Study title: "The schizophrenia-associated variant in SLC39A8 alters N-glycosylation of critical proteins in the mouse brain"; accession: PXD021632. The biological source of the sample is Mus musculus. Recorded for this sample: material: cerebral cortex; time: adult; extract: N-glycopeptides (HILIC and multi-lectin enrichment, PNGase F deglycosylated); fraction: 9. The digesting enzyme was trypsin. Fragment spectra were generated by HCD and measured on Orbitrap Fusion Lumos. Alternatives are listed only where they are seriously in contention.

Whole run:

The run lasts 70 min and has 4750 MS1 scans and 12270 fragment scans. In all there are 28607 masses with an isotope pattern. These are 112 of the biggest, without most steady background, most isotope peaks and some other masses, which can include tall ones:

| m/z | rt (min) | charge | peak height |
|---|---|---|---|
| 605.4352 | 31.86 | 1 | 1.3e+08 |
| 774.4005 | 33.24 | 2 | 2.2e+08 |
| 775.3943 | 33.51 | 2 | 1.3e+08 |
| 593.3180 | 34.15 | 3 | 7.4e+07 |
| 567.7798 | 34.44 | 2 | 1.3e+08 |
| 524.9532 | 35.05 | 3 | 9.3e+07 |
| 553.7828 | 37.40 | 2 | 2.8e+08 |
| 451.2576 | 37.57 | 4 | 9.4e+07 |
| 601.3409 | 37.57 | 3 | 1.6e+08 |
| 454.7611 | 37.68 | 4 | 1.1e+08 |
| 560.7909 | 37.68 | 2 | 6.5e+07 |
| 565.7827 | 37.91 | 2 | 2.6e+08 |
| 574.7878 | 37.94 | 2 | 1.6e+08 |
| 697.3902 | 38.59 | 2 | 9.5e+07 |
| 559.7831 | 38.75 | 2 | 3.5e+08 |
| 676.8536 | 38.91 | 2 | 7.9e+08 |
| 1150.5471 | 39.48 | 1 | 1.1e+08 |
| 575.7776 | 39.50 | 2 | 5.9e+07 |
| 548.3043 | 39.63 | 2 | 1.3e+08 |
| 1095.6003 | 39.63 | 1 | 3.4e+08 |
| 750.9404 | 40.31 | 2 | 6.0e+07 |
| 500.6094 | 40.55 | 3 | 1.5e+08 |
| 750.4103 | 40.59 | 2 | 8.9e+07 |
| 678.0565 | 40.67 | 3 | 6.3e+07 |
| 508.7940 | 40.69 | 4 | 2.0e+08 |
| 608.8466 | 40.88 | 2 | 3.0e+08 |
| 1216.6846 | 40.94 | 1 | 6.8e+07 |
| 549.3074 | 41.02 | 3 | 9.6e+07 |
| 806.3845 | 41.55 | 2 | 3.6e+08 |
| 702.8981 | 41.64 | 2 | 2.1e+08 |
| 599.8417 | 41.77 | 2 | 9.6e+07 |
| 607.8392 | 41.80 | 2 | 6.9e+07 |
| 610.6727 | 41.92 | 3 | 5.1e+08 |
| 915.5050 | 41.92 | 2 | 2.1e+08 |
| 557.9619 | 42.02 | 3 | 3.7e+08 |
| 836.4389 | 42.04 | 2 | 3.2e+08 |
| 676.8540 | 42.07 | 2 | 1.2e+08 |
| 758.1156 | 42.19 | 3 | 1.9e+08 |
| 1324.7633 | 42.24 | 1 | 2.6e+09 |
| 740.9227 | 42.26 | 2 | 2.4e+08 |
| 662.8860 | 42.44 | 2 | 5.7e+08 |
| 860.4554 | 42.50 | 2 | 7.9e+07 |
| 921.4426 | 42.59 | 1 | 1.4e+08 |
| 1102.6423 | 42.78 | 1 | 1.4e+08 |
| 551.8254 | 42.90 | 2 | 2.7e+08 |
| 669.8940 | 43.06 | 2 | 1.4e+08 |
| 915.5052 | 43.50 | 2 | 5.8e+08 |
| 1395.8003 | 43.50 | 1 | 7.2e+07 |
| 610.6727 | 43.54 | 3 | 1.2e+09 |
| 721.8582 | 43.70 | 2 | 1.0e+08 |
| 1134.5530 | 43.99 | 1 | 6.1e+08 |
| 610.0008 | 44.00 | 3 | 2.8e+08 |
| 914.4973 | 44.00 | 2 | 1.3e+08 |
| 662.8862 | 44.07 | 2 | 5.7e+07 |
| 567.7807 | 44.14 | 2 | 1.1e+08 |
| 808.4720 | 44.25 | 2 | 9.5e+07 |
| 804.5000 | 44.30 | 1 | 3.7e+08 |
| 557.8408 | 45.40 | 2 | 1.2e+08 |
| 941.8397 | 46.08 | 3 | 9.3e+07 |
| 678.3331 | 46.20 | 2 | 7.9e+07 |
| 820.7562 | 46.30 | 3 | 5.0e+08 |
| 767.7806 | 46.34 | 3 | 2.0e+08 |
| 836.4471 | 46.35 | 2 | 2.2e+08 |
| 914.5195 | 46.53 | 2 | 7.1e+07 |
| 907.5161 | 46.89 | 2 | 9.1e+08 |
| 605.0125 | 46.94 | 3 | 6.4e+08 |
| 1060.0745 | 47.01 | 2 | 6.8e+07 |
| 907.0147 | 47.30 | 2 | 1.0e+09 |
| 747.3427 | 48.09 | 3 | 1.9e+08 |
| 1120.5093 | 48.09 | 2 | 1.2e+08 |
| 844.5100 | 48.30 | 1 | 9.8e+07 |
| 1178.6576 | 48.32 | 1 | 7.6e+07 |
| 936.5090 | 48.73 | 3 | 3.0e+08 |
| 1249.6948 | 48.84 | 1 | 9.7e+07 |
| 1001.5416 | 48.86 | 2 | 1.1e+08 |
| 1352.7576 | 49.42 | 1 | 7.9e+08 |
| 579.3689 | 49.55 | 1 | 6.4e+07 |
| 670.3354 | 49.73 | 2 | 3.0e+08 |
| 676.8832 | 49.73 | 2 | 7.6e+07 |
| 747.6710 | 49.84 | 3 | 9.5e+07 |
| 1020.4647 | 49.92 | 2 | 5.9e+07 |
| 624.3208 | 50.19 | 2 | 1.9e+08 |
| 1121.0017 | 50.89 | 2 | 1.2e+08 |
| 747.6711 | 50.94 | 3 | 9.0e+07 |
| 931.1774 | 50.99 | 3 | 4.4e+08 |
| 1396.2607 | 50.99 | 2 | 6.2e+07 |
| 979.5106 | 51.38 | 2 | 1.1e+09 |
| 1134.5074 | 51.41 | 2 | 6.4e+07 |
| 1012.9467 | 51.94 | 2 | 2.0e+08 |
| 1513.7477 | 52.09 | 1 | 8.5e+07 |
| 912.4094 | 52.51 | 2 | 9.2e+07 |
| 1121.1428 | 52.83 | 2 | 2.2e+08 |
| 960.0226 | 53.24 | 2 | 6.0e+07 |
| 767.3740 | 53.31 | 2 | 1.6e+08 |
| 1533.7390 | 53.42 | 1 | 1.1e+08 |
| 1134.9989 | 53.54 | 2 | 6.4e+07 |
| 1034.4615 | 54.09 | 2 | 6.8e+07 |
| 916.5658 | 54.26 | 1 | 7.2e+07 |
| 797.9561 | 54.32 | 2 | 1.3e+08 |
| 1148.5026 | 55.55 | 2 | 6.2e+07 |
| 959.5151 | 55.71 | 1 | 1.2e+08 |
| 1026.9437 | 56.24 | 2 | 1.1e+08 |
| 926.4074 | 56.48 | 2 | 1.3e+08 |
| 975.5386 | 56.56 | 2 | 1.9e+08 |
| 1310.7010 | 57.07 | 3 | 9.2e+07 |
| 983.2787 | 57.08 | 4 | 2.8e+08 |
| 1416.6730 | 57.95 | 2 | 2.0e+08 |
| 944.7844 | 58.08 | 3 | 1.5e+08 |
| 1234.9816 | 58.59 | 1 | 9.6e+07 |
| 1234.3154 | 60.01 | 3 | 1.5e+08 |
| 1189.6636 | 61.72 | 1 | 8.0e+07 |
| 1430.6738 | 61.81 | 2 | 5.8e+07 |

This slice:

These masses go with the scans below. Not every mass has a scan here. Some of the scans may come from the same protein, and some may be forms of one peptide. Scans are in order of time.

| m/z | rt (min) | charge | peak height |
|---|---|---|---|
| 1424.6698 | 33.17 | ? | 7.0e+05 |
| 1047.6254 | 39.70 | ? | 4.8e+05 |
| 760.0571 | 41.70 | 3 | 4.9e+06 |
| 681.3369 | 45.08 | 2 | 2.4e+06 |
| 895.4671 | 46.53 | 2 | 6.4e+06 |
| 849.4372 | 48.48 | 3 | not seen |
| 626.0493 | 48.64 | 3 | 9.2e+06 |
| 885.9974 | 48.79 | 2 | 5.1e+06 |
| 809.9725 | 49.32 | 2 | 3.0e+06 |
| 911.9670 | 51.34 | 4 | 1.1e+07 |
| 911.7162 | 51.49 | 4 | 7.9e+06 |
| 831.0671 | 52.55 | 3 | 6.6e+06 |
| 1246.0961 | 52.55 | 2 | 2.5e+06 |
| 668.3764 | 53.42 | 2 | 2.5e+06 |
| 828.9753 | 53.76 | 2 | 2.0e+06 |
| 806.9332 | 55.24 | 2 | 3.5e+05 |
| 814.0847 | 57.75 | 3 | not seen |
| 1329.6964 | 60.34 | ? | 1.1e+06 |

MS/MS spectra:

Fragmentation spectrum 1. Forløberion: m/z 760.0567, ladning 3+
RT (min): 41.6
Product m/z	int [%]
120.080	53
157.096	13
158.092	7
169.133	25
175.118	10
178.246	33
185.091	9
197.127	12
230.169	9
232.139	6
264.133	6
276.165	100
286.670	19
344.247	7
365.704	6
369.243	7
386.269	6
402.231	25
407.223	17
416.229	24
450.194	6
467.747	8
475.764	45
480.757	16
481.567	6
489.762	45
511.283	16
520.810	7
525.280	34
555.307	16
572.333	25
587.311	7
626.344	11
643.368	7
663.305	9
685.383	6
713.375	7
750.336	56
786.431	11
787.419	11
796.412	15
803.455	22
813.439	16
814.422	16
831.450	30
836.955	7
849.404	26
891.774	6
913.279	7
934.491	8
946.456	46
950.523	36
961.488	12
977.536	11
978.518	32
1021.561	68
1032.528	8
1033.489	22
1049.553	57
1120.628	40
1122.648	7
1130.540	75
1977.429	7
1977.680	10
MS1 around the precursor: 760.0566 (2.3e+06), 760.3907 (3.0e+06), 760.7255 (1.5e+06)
What each peak is: y1+ (175.118); y2+ (276.165); y6+ (663.305); y7+ (750.336); y8+ (849.404); y9+ (946.456); y10+ (1033.489); y11+ (1130.540); b1+ (386.269); b3+ (572.333); b3++ (286.670); b4+ (643.368); b5++ (365.704); b6+ (831.450); b6++ (416.229); b7+ (978.518); b7++ (489.762); b8+ (1049.553); b8++ (525.280); y1-NH3+ (158.092); b3-NH3+ (555.307); b4-NH3+ (626.344); b5-NH3+ (713.375); b6-H2O+ (813.439); b6-NH3+ (814.422); b6-H2O++ (407.223); b7-NH3+ (961.488); b7-H2O++ (480.757); b8-NH3+ (1032.528); a6+ (803.455); a7+ (950.523); a8+ (1021.561); internal PS-CO (157.096); internal VP-CO (169.133); internal PS (185.091); internal VP (197.127); F immonium (120.080); intact tag (230.169)
Proposed peptide: [TMT6plex]-RAN[Deamidated]ASTFAVPSPVSNSADTR
Est. probability: 0.95
Protein: Laminin subunit beta-2 (Lamb2, Q61292)

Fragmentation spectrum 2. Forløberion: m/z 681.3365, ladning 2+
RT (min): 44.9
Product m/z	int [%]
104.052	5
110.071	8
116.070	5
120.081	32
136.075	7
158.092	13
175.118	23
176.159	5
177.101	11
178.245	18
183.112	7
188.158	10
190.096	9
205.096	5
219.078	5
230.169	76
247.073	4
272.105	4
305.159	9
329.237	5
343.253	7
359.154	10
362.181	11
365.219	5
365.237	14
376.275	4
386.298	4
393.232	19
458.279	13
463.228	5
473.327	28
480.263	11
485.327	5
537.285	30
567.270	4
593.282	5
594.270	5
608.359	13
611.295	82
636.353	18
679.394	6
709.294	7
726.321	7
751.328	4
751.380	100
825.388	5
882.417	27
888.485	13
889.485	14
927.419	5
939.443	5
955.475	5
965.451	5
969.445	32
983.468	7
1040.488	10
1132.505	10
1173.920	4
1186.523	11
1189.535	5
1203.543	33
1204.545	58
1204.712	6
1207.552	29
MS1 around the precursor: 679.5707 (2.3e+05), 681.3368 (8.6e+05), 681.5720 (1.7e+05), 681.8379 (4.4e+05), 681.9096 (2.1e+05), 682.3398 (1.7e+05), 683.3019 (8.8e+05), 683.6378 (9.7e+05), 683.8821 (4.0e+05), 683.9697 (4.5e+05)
What each peak is: y1+ (175.118); y5+ (611.295); y6+ (726.321); y7+ (825.388); y9+ (969.445); b1+ (393.232); b2+ (480.263); b3+ (537.285); b4+ (636.353); b5+ (751.380); b6+ (882.417); b7+ (983.468); b8+ (1040.488); y1-NH3+ (158.092); y2-NH3+ (305.159); y3-NH3+ (362.181); y4-NH3+ (463.228); y5-H2O+ (593.282); y5-NH3+ (594.270); y6-NH3+ (709.294); b7-H2O+ (965.451); a1+ (365.237); a4+ (608.359); a7+ (955.475); internal GF-CO (177.101); internal GF (205.096); internal N[Deamidated]M-CO (219.078); internal N[Deamidated]M (247.073); internal SGVN[Deamidated] (359.154); M immonium (104.052); F immonium (120.081); Y immonium (136.075); intact tag (230.169)
Proposed peptide: [TMT6plex]-YSGVN[Deamidated]MTGFR
Est. probability: 0.99
Protein: Glutamate receptor ionotropic, kainate 2 (Grik2, P39087) (or a close relative)

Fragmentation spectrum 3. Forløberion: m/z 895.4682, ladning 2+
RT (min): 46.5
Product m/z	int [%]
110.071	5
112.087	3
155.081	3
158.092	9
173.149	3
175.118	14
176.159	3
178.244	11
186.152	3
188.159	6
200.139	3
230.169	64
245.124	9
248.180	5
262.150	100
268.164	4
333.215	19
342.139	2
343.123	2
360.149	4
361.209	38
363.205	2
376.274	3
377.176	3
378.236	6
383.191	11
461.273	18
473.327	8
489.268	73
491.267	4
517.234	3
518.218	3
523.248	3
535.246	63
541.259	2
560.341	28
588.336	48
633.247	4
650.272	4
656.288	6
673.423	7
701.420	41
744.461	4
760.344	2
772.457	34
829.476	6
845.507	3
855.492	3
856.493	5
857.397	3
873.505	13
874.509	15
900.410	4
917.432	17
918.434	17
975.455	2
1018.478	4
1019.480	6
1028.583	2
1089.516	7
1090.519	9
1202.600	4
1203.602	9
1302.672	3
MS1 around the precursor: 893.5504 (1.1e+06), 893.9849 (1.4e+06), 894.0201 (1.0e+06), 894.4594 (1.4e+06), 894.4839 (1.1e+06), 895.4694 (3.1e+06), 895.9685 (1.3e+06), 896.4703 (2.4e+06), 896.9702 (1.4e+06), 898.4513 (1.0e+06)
What each peak is: y1+ (175.118); y2+ (262.150); y3+ (377.176); y5+ (535.246); y6+ (650.272); y9+ (917.432); y10+ (1018.478); y11+ (1089.516); y12+ (1202.600); b1+ (361.209); b2+ (489.268); b3+ (588.336); b4+ (701.420); b5+ (772.457); b6+ (873.505); y1-NH3+ (158.092); y2-NH3+ (245.124); y3-NH3+ (360.149); y5-H2O+ (517.234); y5-NH3+ (518.218); y6-NH3+ (633.247); y9-NH3+ (900.410); b6-H2O+ (855.492); a1+ (333.215); a2+ (461.273); a3+ (560.341); a4+ (673.423); a5+ (744.461); a6+ (845.507); internal PG (155.081); internal PGL (268.164); internal PGLN[Deamidated] (383.191); internal PGLN[Deamidated]GT (541.259); R-NH3 immonium (112.087); intact tag (230.169); y9+ iso1 (918.434); y11+ iso1 (1090.519)
Proposed peptide: [TMT6plex]-MQVLATPGLN[Deamidated]GTDSR
Est. probability: 0.99
Protein: Adenylate cyclase type 3 (Adcy3, Q8VHH7)

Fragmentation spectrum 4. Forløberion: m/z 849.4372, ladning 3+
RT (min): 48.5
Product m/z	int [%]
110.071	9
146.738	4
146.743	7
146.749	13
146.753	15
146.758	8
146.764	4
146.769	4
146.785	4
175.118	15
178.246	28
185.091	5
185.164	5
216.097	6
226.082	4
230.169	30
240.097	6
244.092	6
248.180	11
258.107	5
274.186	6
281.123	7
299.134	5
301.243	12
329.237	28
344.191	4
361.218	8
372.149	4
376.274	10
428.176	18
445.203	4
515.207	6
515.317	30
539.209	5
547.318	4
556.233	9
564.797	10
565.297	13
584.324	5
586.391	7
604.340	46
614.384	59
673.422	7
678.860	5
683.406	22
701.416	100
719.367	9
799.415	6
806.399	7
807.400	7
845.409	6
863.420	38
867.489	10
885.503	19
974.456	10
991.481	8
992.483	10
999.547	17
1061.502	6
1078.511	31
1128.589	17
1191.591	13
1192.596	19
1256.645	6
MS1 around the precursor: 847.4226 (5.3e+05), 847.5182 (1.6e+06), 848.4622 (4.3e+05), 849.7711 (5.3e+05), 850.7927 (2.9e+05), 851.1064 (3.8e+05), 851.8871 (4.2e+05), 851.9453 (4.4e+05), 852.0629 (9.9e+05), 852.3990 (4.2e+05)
What each peak is: y1+ (175.118); y2+ (274.186); y3+ (361.218); y5+ (547.318); y6+ (604.340); y7+ (719.367); y8+ (806.399); y9+ (863.420); y10+ (991.481); y11+ (1078.511); y12+ (1191.591); b1+ (329.237); b2+ (515.317); b3+ (614.384); b4+ (701.416); b6+ (885.503); b7+ (999.547); b8+ (1128.589); b9+ (1256.645); y3-NH3+ (344.191); y9-H2O+ (845.409); y10-NH3+ (974.456); b4-H2O+ (683.406); b6-H2O+ (867.489); a1+ (301.243); a3+ (586.391); a4+ (673.422); internal SP (185.091); internal SQ (216.097); internal NE-H2O (226.082); internal EQ-H2O (240.097); internal NE (244.092); internal EQ (258.107); internal PSN-H2O (281.123); internal PSN (299.134); internal NEQ (372.149); internal PSNE (428.176); internal PSNEQ (556.233); intact tag (230.169); y8+ iso1 (807.400); y10+ iso1 (992.483); y12+ iso1 (1192.596)
Proposed peptide: [TMT6plex]-VWVSPSNEQVLSQGSN[Deamidated]GSVSVR
Est. probability: 0.99
Protein: Amphoterin-induced protein 1 (Amigo1, Q80ZD8)

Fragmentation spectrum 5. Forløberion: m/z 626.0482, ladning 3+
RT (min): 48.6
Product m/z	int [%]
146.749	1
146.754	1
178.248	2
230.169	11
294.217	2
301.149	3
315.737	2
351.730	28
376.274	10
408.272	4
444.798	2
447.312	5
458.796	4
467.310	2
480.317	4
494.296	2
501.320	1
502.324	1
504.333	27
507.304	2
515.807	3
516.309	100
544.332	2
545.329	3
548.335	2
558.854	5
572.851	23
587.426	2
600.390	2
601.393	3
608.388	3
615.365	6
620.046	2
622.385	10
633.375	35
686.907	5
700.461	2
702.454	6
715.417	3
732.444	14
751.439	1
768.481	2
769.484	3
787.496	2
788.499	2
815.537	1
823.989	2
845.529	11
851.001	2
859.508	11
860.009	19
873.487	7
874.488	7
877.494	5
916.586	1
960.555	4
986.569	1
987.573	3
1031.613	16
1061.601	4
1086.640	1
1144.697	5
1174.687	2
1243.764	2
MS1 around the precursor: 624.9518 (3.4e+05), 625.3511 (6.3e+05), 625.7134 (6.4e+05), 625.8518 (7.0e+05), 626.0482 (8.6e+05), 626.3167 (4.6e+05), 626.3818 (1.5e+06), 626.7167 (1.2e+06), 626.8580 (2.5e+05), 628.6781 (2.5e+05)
What each peak is: y1+ (376.274); y2+ (447.312); y3+ (504.333); y4+ (633.375); y5+ (732.444); y6+ (845.529); y7+ (960.555); y8+ (1061.601); y9+ (1174.687); b1+ (587.426); b1++ (294.217); b2+ (702.454); b2++ (351.730); b3+ (815.537); b3++ (408.272); b4+ (916.586); b4++ (458.796); b5+ (1031.613); b5++ (516.309); b6+ (1144.697); b6++ (572.851); b7+ (1243.764); b7++ (622.385); b8++ (686.907); b9++ (715.417); y4-H2O+ (615.365); b5-H2O++ (507.304); precursor-H2O+++ (620.046); intact tag (230.169)
Proposed peptide: [TMT6plex]-K[TMT6plex]N[Deamidated]ITDLVEGAK[TMT6plex]
Est. probability: 0.99
Protein: Choline transporter-like protein 2 (Slc44a2, Q8BY89)

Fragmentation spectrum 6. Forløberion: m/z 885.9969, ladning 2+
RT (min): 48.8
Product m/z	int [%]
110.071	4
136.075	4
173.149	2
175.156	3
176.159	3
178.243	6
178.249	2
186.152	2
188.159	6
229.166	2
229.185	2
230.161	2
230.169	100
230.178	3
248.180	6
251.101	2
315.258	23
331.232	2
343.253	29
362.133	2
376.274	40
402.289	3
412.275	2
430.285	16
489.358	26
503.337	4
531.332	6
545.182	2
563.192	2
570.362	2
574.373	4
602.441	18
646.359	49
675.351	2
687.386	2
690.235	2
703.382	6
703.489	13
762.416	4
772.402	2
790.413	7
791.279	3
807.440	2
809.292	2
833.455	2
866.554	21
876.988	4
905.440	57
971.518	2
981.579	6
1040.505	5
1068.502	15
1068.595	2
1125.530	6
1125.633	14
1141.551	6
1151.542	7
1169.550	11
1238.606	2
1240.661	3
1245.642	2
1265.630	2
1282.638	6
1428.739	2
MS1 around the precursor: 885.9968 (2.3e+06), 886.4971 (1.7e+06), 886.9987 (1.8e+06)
What each peak is: y1+ (376.274); y2+ (489.358); y3+ (602.441); y4+ (703.489); y5+ (866.554); y6+ (981.579); y8+ (1125.633); y9+ (1240.661); y11+ (1428.739); b1+ (343.253); b2+ (430.285); b3+ (531.332); b4+ (646.359); b5+ (703.382); b6+ (790.413); b7+ (905.440); b8+ (1068.502); b9+ (1169.550); b10+ (1282.638); b2-H2O+ (412.275); b6-H2O+ (772.402); b9-H2O+ (1151.542); a1+ (315.258); a2+ (402.289); a3+ (503.337); a6+ (762.416); a8+ (1040.505); a9+ (1141.551); precursor-H2O++ (876.988); Y immonium (136.075); intact tag (230.169)
Proposed peptide: [TMT6plex]-ISTDGSN[Deamidated]YTLLK[TMT6plex]
Est. probability: 0.99
Protein: Low-density lipoprotein receptor-related protein 1B (Lrp1b, Q9JI18)

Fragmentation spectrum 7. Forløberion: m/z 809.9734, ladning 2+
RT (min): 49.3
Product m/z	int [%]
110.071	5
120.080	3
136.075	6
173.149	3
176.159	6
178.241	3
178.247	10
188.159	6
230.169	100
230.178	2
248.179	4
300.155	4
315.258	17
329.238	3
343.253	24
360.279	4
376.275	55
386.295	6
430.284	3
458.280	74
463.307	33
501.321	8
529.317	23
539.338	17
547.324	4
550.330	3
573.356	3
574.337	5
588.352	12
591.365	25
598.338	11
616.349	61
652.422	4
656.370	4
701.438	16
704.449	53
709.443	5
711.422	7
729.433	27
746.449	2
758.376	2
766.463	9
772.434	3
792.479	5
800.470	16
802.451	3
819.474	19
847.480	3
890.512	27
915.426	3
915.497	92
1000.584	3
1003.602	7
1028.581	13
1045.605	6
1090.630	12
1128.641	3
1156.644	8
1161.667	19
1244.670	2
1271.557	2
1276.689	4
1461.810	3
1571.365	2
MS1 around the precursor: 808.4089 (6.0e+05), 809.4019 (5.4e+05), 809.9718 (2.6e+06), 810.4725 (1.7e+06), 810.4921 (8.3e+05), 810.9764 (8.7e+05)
What each peak is: y1+ (376.275); y2+ (463.307); y3+ (591.365); y4+ (704.449); y5+ (819.474); y6+ (890.512); y7+ (1003.602); y8+ (1090.630); y9+ (1161.667); y10+ (1276.689); b1+ (343.253); b2+ (458.280); b3+ (529.317); b4+ (616.349); b5+ (729.433); b6+ (800.470); b7+ (915.497); b8+ (1028.581); b9+ (1156.644); y3-H2O+ (573.356); y3-NH3+ (574.337); y5-NH3+ (802.451); b4-H2O+ (598.338); b5-H2O+ (711.422); a1+ (315.258); a2+ (430.284); a3+ (501.321); a4+ (588.352); a5+ (701.438); a8+ (1000.584); a9+ (1128.641); internal IAD (300.155); intact tag (230.169)
Proposed peptide: [TMT6plex]-LN[Deamidated]ASIADLQSK[TMT6plex]
Est. probability: 0.99
Protein: Laminin subunit alpha-5 (Lama5, Q61001)

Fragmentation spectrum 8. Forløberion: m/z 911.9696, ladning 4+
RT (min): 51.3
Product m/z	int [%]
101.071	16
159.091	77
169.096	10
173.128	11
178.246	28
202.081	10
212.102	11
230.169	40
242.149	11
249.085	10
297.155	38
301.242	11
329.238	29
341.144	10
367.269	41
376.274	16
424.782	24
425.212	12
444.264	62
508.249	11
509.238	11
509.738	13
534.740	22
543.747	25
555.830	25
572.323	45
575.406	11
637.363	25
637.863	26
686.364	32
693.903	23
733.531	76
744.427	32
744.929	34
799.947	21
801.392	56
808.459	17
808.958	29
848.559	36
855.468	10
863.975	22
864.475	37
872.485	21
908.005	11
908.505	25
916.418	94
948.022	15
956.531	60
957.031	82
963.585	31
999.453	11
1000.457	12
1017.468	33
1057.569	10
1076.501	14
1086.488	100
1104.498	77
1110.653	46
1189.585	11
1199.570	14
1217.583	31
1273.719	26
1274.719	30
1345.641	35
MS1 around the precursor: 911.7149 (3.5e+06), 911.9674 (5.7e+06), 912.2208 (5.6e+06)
What each peak is: y1+ (376.274); y2+ (733.531); y2++ (367.269); y3+ (848.559); y3++ (424.782); y4+ (963.585); y5+ (1110.653); y5++ (555.830); y6+ (1273.719); y6++ (637.363); y7++ (693.903); y8++ (744.427); y9++ (808.459); y10++ (872.485); y11++ (908.005); y12++ (956.531); b1+ (329.238); b2+ (444.264); b3+ (572.323); b4+ (686.364); b5+ (801.392); b6+ (916.418); b7+ (1017.468); b8+ (1104.498); b9+ (1217.583); b10+ (1345.641); y9-NH3++ (799.947); y10-NH3++ (863.975); y12-NH3++ (948.022); b7-H2O+ (999.453); b8-H2O+ (1086.488); b9-H2O+ (1199.570); a1+ (301.242); a8+ (1076.501); a9+ (1189.585); internal PA (169.096); internal SN (202.081); internal NP (212.102); internal LQ (242.149); internal PAQ (297.155); internal PAQQ (425.212); Q immonium (101.071); W immonium (159.091); intact tag (230.169); y6++ iso1 (637.863); y8++ iso1 (744.929); y9++ iso1 (808.958); y10-NH3++ iso1 (864.475); y11++ iso1 (908.505); y12++ iso1 (957.031); b7-H2O+ iso1 (1000.457); y6+ iso1 (1274.719)
Proposed peptide: [TMT6plex]-VDQNDN[Deamidated]TSLQWSNPAQQTLYFDDK[TMT6plex]K[TMT6plex] isolated at M+1
Est. probability: 0.80
Other contenders: [TMT6plex]-VDQNDN[Deamidated]TSLQWSN[Deamidated]PAQQTLYFDDK[TMT6plex]K[TMT6plex] [0.05]
Protein: Cell adhesion molecule 2 (Cadm2, Q8BLQ9)

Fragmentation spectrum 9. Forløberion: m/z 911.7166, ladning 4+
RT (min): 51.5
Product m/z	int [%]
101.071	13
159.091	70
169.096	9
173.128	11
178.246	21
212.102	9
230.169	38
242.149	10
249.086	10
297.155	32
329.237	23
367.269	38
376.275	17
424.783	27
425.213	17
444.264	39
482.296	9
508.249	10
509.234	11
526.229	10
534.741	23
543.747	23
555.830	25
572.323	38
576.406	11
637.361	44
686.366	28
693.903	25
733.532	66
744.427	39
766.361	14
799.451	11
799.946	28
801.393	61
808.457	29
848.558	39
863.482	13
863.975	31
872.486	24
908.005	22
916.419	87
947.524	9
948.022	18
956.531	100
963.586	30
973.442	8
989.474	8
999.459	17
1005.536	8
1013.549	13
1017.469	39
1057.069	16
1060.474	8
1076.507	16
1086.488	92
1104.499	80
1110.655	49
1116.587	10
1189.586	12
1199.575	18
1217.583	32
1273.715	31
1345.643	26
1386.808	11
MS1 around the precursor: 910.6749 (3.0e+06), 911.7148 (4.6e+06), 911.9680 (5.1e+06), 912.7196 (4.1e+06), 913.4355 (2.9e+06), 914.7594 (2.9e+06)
What each peak is: y1+ (376.275); y2+ (733.532); y2++ (367.269); y3+ (848.558); y3++ (424.783); y4+ (963.586); y4++ (482.296); y5+ (1110.655); y5++ (555.830); y6+ (1273.715); y6++ (637.361); y7+ (1386.808); y7++ (693.903); y8++ (744.427); y9++ (808.457); y10++ (872.486); y11++ (908.005); y12++ (956.531); y13++ (1013.549); y14++ (1057.069); b1+ (329.237); b2+ (444.264); b3+ (572.323); b4+ (686.366); b5+ (801.393); b6+ (916.419); b7+ (1017.469); b8+ (1104.499); b9+ (1217.583); b10+ (1345.643); y9-H2O++ (799.451); y9-NH3++ (799.946); y10-H2O++ (863.482); y10-NH3++ (863.975); y12-H2O++ (947.524); y12-NH3++ (948.022); b7-H2O+ (999.459); b8-H2O+ (1086.488); b9-H2O+ (1199.575); a7+ (989.474); a8+ (1076.507); a9+ (1189.586); internal PA (169.096); internal NP (212.102); internal LQ (242.149); internal PAQ (297.155); internal PAQQ (425.213); Q immonium (101.071); W immonium (159.091); intact tag (230.169)
Proposed peptide: [TMT6plex]-VDQNDN[Deamidated]TSLQWSNPAQQTLYFDDK[TMT6plex]K[TMT6plex]
Est. probability: 0.99
Protein: Cell adhesion molecule 2 (Cadm2, Q8BLQ9)

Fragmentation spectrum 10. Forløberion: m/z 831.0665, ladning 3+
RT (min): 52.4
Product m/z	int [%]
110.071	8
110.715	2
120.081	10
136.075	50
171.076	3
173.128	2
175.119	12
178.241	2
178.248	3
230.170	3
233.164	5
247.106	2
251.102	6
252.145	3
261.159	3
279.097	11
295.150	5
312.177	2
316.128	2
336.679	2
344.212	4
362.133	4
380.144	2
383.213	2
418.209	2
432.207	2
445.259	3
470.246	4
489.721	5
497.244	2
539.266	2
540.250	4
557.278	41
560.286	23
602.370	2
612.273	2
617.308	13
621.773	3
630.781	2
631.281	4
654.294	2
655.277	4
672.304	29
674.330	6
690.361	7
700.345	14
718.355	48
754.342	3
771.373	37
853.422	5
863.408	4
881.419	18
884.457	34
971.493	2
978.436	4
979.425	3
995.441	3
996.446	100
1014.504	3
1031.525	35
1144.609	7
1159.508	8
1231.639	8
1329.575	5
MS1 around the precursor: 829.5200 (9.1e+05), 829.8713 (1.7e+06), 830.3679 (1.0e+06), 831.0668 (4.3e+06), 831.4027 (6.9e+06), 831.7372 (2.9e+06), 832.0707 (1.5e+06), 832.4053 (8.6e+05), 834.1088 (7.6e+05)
What each peak is: y1+ (175.119); y2+ (312.177); y3+ (383.213); y4+ (470.246); y5+ (557.278); y6+ (672.304); y7+ (771.373); y8+ (884.457); y9+ (1031.525); y10+ (1144.609); y11+ (1231.639); b1+ (344.212); b2+ (445.259); b3+ (560.286); b4+ (617.308); b5+ (718.355); b6+ (881.419); b7+ (996.446); b8+ (1159.508); y2-NH3+ (295.150); y5-H2O+ (539.266); y5-NH3+ (540.250); y6-H2O+ (654.294); y6-NH3+ (655.277); y7-NH3+ (754.342); y9-NH3+ (1014.504); b5-H2O+ (700.345); b6-H2O+ (863.408); b7-H2O+ (978.436); b7-NH3+ (979.425); b10-H2O+ (1329.575); a5+ (690.361); a6+ (853.422); internal LF-CO (233.164); internal YN[Deamidated]-CO (251.102); internal LF (261.159); internal YN[Deamidated] (279.097); internal TYN[Deamidated]-H2O (362.133); internal TYN[Deamidated] (380.144); H immonium (110.071); F immonium (120.081); Y immonium (136.075); intact tag (230.170)
Proposed peptide: [TMT6plex]-NTDGTYN[Deamidated]YTSLFLVN[Deamidated]SSAHR
Est. probability: 0.99
Protein: Tyrosine-protein phosphatase non-receptor type substrate 1 (Sirpa, P97797)

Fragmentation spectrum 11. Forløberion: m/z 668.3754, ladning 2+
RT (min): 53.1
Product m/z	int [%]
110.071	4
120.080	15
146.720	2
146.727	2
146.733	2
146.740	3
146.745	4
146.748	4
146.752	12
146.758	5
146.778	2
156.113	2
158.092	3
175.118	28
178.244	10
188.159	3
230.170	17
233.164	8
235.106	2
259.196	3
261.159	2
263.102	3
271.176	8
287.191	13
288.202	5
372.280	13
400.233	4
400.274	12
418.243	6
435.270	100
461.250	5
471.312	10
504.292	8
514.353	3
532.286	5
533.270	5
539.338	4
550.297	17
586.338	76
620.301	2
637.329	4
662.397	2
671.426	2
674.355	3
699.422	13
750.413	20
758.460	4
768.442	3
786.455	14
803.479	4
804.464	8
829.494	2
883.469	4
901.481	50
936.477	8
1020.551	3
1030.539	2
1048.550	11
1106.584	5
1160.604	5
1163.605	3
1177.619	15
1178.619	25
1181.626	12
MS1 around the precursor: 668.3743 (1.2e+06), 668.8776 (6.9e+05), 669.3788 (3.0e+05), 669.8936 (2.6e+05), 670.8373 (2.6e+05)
What each peak is: y1+ (175.118); y2+ (288.202); y3+ (435.270); y4+ (550.297); y5+ (637.329); y6+ (750.413); y8+ (936.477); b1+ (287.191); b2+ (400.274); b3+ (471.312); b4+ (586.338); b5+ (699.422); b6+ (786.455); b7+ (901.481); b8+ (1048.550); y1-NH3+ (158.092); y2-NH3+ (271.176); y3-NH3+ (418.243); y4-H2O+ (532.286); y4-NH3+ (533.270); y5-NH3+ (620.301); b6-H2O+ (768.442); b7-H2O+ (883.469); b8-H2O+ (1030.539); a1+ (259.196); a2+ (372.280); a5+ (671.426); a6+ (758.460); a8+ (1020.551); internal FI-CO (233.164); internal N[Deamidated]F-CO (235.106); internal FI (261.159); internal N[Deamidated]F (263.102); F immonium (120.080); intact tag (230.170)
Proposed peptide: [TMT6plex]-GIAN[Deamidated]LSN[Deamidated]FIR
Est. probability: 0.99
Protein: Tyrosine-protein phosphatase non-receptor type substrate 1 (Sirpa, P97797)

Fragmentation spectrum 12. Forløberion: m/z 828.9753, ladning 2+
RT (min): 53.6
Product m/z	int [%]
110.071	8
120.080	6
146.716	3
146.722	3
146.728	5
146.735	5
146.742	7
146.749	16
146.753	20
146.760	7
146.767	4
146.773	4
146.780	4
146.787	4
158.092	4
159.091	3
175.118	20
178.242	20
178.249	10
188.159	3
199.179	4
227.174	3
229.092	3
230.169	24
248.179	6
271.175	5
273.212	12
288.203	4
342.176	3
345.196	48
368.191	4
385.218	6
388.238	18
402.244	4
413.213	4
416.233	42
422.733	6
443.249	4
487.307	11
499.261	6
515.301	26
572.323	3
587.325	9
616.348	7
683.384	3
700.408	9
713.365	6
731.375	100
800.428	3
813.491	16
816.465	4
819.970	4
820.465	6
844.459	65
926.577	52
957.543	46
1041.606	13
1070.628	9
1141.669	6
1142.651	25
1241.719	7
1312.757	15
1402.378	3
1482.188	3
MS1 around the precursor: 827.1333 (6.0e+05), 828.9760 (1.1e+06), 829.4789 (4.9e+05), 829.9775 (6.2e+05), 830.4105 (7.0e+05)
What each peak is: y1+ (175.118); y2+ (288.203); y3+ (402.244); y5+ (587.325); y6+ (700.408); y7+ (813.491); y8+ (926.577); y9+ (1041.606); y10+ (1142.651); y11+ (1241.719); y12+ (1312.757); b1+ (345.196); b2+ (416.233); b3+ (515.301); b4+ (616.348); b5+ (731.375); b6+ (844.459); b7+ (957.543); b8+ (1070.628); b9+ (1141.669); y1-NH3+ (158.092); y2-NH3+ (271.175); y3-NH3+ (385.218); y4-NH3+ (499.261); y6-NH3+ (683.384); b5-H2O+ (713.365); a2+ (388.238); a3+ (487.307); a6+ (816.465); precursor-H2O++ (819.970); precursor-NH3++ (820.465); internal II-CO (199.179); internal II (227.174); internal NN (229.092); internal NNL (342.176); internal IANN (413.213); internal TDII (443.249); intact tag (230.169)
Proposed peptide: [TMT6plex]-DAVTDIIIANNLR
Est. probability: 0.99
Protein: Guanine nucleotide-binding protein G(o) subunit alpha (Gnao1, P18872)

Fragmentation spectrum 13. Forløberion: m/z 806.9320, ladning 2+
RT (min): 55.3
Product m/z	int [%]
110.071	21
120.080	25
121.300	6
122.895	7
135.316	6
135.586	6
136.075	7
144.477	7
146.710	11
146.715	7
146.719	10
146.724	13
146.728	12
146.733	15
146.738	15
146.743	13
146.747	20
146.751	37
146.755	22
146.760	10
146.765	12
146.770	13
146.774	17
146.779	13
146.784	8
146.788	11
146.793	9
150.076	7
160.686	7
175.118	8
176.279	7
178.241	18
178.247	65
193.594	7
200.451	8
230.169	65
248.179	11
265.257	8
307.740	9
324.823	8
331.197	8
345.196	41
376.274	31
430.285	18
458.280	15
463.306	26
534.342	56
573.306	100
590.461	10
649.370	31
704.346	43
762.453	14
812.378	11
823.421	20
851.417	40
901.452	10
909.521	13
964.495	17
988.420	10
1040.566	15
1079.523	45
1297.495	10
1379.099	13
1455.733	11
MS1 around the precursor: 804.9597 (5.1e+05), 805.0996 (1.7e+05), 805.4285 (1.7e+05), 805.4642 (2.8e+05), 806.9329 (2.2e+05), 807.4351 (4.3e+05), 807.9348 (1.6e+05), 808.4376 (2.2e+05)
What each peak is: y1+ (376.274); y2+ (463.306); y3+ (534.342); y4+ (649.370); y5+ (762.453); y6+ (909.521); y7+ (1040.566); b1+ (345.196); b2+ (458.280); b3+ (573.306); b4+ (704.346); b5+ (851.417); b6+ (964.495); b7+ (1079.523); a2+ (430.285); a5+ (823.421); F immonium (120.080); intact tag (230.169)
Proposed peptide: [TMT6plex]-DLDMFIN[Deamidated]ASK[TMT6plex]
Est. probability: 0.99
Protein: Attractin (Atrn, Q9WU60)

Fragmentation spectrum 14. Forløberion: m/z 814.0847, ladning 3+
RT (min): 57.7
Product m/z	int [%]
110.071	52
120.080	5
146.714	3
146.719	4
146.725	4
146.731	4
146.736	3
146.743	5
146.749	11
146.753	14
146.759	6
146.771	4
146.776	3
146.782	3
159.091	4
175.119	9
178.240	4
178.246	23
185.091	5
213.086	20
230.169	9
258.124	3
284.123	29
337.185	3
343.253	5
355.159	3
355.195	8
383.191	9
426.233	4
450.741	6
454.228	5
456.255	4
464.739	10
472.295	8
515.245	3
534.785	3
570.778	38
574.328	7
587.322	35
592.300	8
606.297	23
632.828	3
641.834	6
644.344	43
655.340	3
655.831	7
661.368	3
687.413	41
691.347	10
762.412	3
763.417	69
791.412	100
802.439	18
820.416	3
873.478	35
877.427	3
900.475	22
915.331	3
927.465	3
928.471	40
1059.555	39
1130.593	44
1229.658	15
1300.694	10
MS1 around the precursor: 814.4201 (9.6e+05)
What each peak is: y1+ (175.119); y5+ (574.328); y6+ (687.413); y7+ (802.439); y8+ (873.478); y9+ (1059.555); y10+ (1130.593); y11+ (1229.658); y12+ (1300.694); y17++ (927.465); b1+ (343.253); b2+ (472.295); b3+ (587.322); b4+ (644.344); b5+ (791.412); b6+ (928.471); b6++ (464.739); b8++ (570.778); b9++ (606.297); b10++ (655.831); b11++ (691.347); b14++ (877.427); y4-NH3+ (456.255); a5+ (763.417); a6+ (900.475); internal PD-CO (185.091); internal PD (213.086); internal AW (258.124); internal PDA (284.123); internal PDAV (383.191); internal PDAVA (454.228); H immonium (110.071); F immonium (120.080); W immonium (159.091); intact tag (230.169)
Proposed peptide: [TMT6plex]-LEDGFHPDAVAWAN[Deamidated]LTNAIR
Est. probability: 0.99
Protein: Putative phospholipase B-like 2 (Plbd2, Q3TCN2)

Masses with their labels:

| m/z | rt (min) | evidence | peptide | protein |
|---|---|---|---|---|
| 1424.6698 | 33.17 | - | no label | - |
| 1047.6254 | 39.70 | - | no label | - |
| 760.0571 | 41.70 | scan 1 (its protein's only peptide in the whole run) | [TMT6plex]-RAN[Deamidated]ASTFAVPSPVSNSADTR | Lamb2 (rests on one peptide) |
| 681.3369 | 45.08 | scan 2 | [TMT6plex]-YSGVN[Deamidated]MTGFR | Grik2 (or a close relative) |
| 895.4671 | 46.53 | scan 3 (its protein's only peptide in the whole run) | [TMT6plex]-MQVLATPGLN[Deamidated]GTDSR | Adcy3 (rests on one peptide) |
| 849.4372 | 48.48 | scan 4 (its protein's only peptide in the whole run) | [TMT6plex]-VWVSPSNEQVLSQGSN[Deamidated]GSVSVR | Amigo1 (rests on one peptide) |
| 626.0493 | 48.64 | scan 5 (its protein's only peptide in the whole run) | [TMT6plex]-K[TMT6plex]N[Deamidated]ITDLVEGAK[TMT6plex] | Slc44a2 (rests on one peptide) |
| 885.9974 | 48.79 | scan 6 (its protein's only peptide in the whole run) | [TMT6plex]-ISTDGSN[Deamidated]YTLLK[TMT6plex] | Lrp1b (rests on one peptide) |
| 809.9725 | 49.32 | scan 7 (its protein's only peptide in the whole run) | [TMT6plex]-LN[Deamidated]ASIADLQSK[TMT6plex] | Lama5 (rests on one peptide) |
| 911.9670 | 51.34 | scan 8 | [TMT6plex]-VDQNDN[Deamidated]TSLQWSNPAQQTLYFDDK[TMT6plex]K[TMT6plex] isolated at M+1 (modification uncertain) | Cadm2 |
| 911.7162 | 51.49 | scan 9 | [TMT6plex]-VDQNDN[Deamidated]TSLQWSNPAQQTLYFDDK[TMT6plex]K[TMT6plex] | Cadm2 |
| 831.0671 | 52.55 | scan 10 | [TMT6plex]-NTDGTYN[Deamidated]YTSLFLVN[Deamidated]SSAHR | Sirpa |
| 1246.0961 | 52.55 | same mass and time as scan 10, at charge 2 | [TMT6plex]-NTDGTYN[Deamidated]YTSLFLVN[Deamidated]SSAHR | Sirpa |
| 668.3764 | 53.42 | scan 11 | [TMT6plex]-GIAN[Deamidated]LSN[Deamidated]FIR | Sirpa |
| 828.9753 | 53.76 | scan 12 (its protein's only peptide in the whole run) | [TMT6plex]-DAVTDIIIANNLR | Gnao1 (rests on one peptide) |
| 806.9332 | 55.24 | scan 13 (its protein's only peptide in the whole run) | [TMT6plex]-DLDMFIN[Deamidated]ASK[TMT6plex] | Atrn (rests on one peptide) |
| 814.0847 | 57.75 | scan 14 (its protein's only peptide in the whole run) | [TMT6plex]-LEDGFHPDAVAWAN[Deamidated]LTNAIR | Plbd2 (rests on one peptide) |
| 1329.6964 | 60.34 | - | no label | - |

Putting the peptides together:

- Scans 10 and 11: 2 peptides of Tyrosine-protein phosphatase non-receptor type substrate 1 (Sirpa, P97797). These scans cover residues 243-252 and 306-325 of its 513 residues.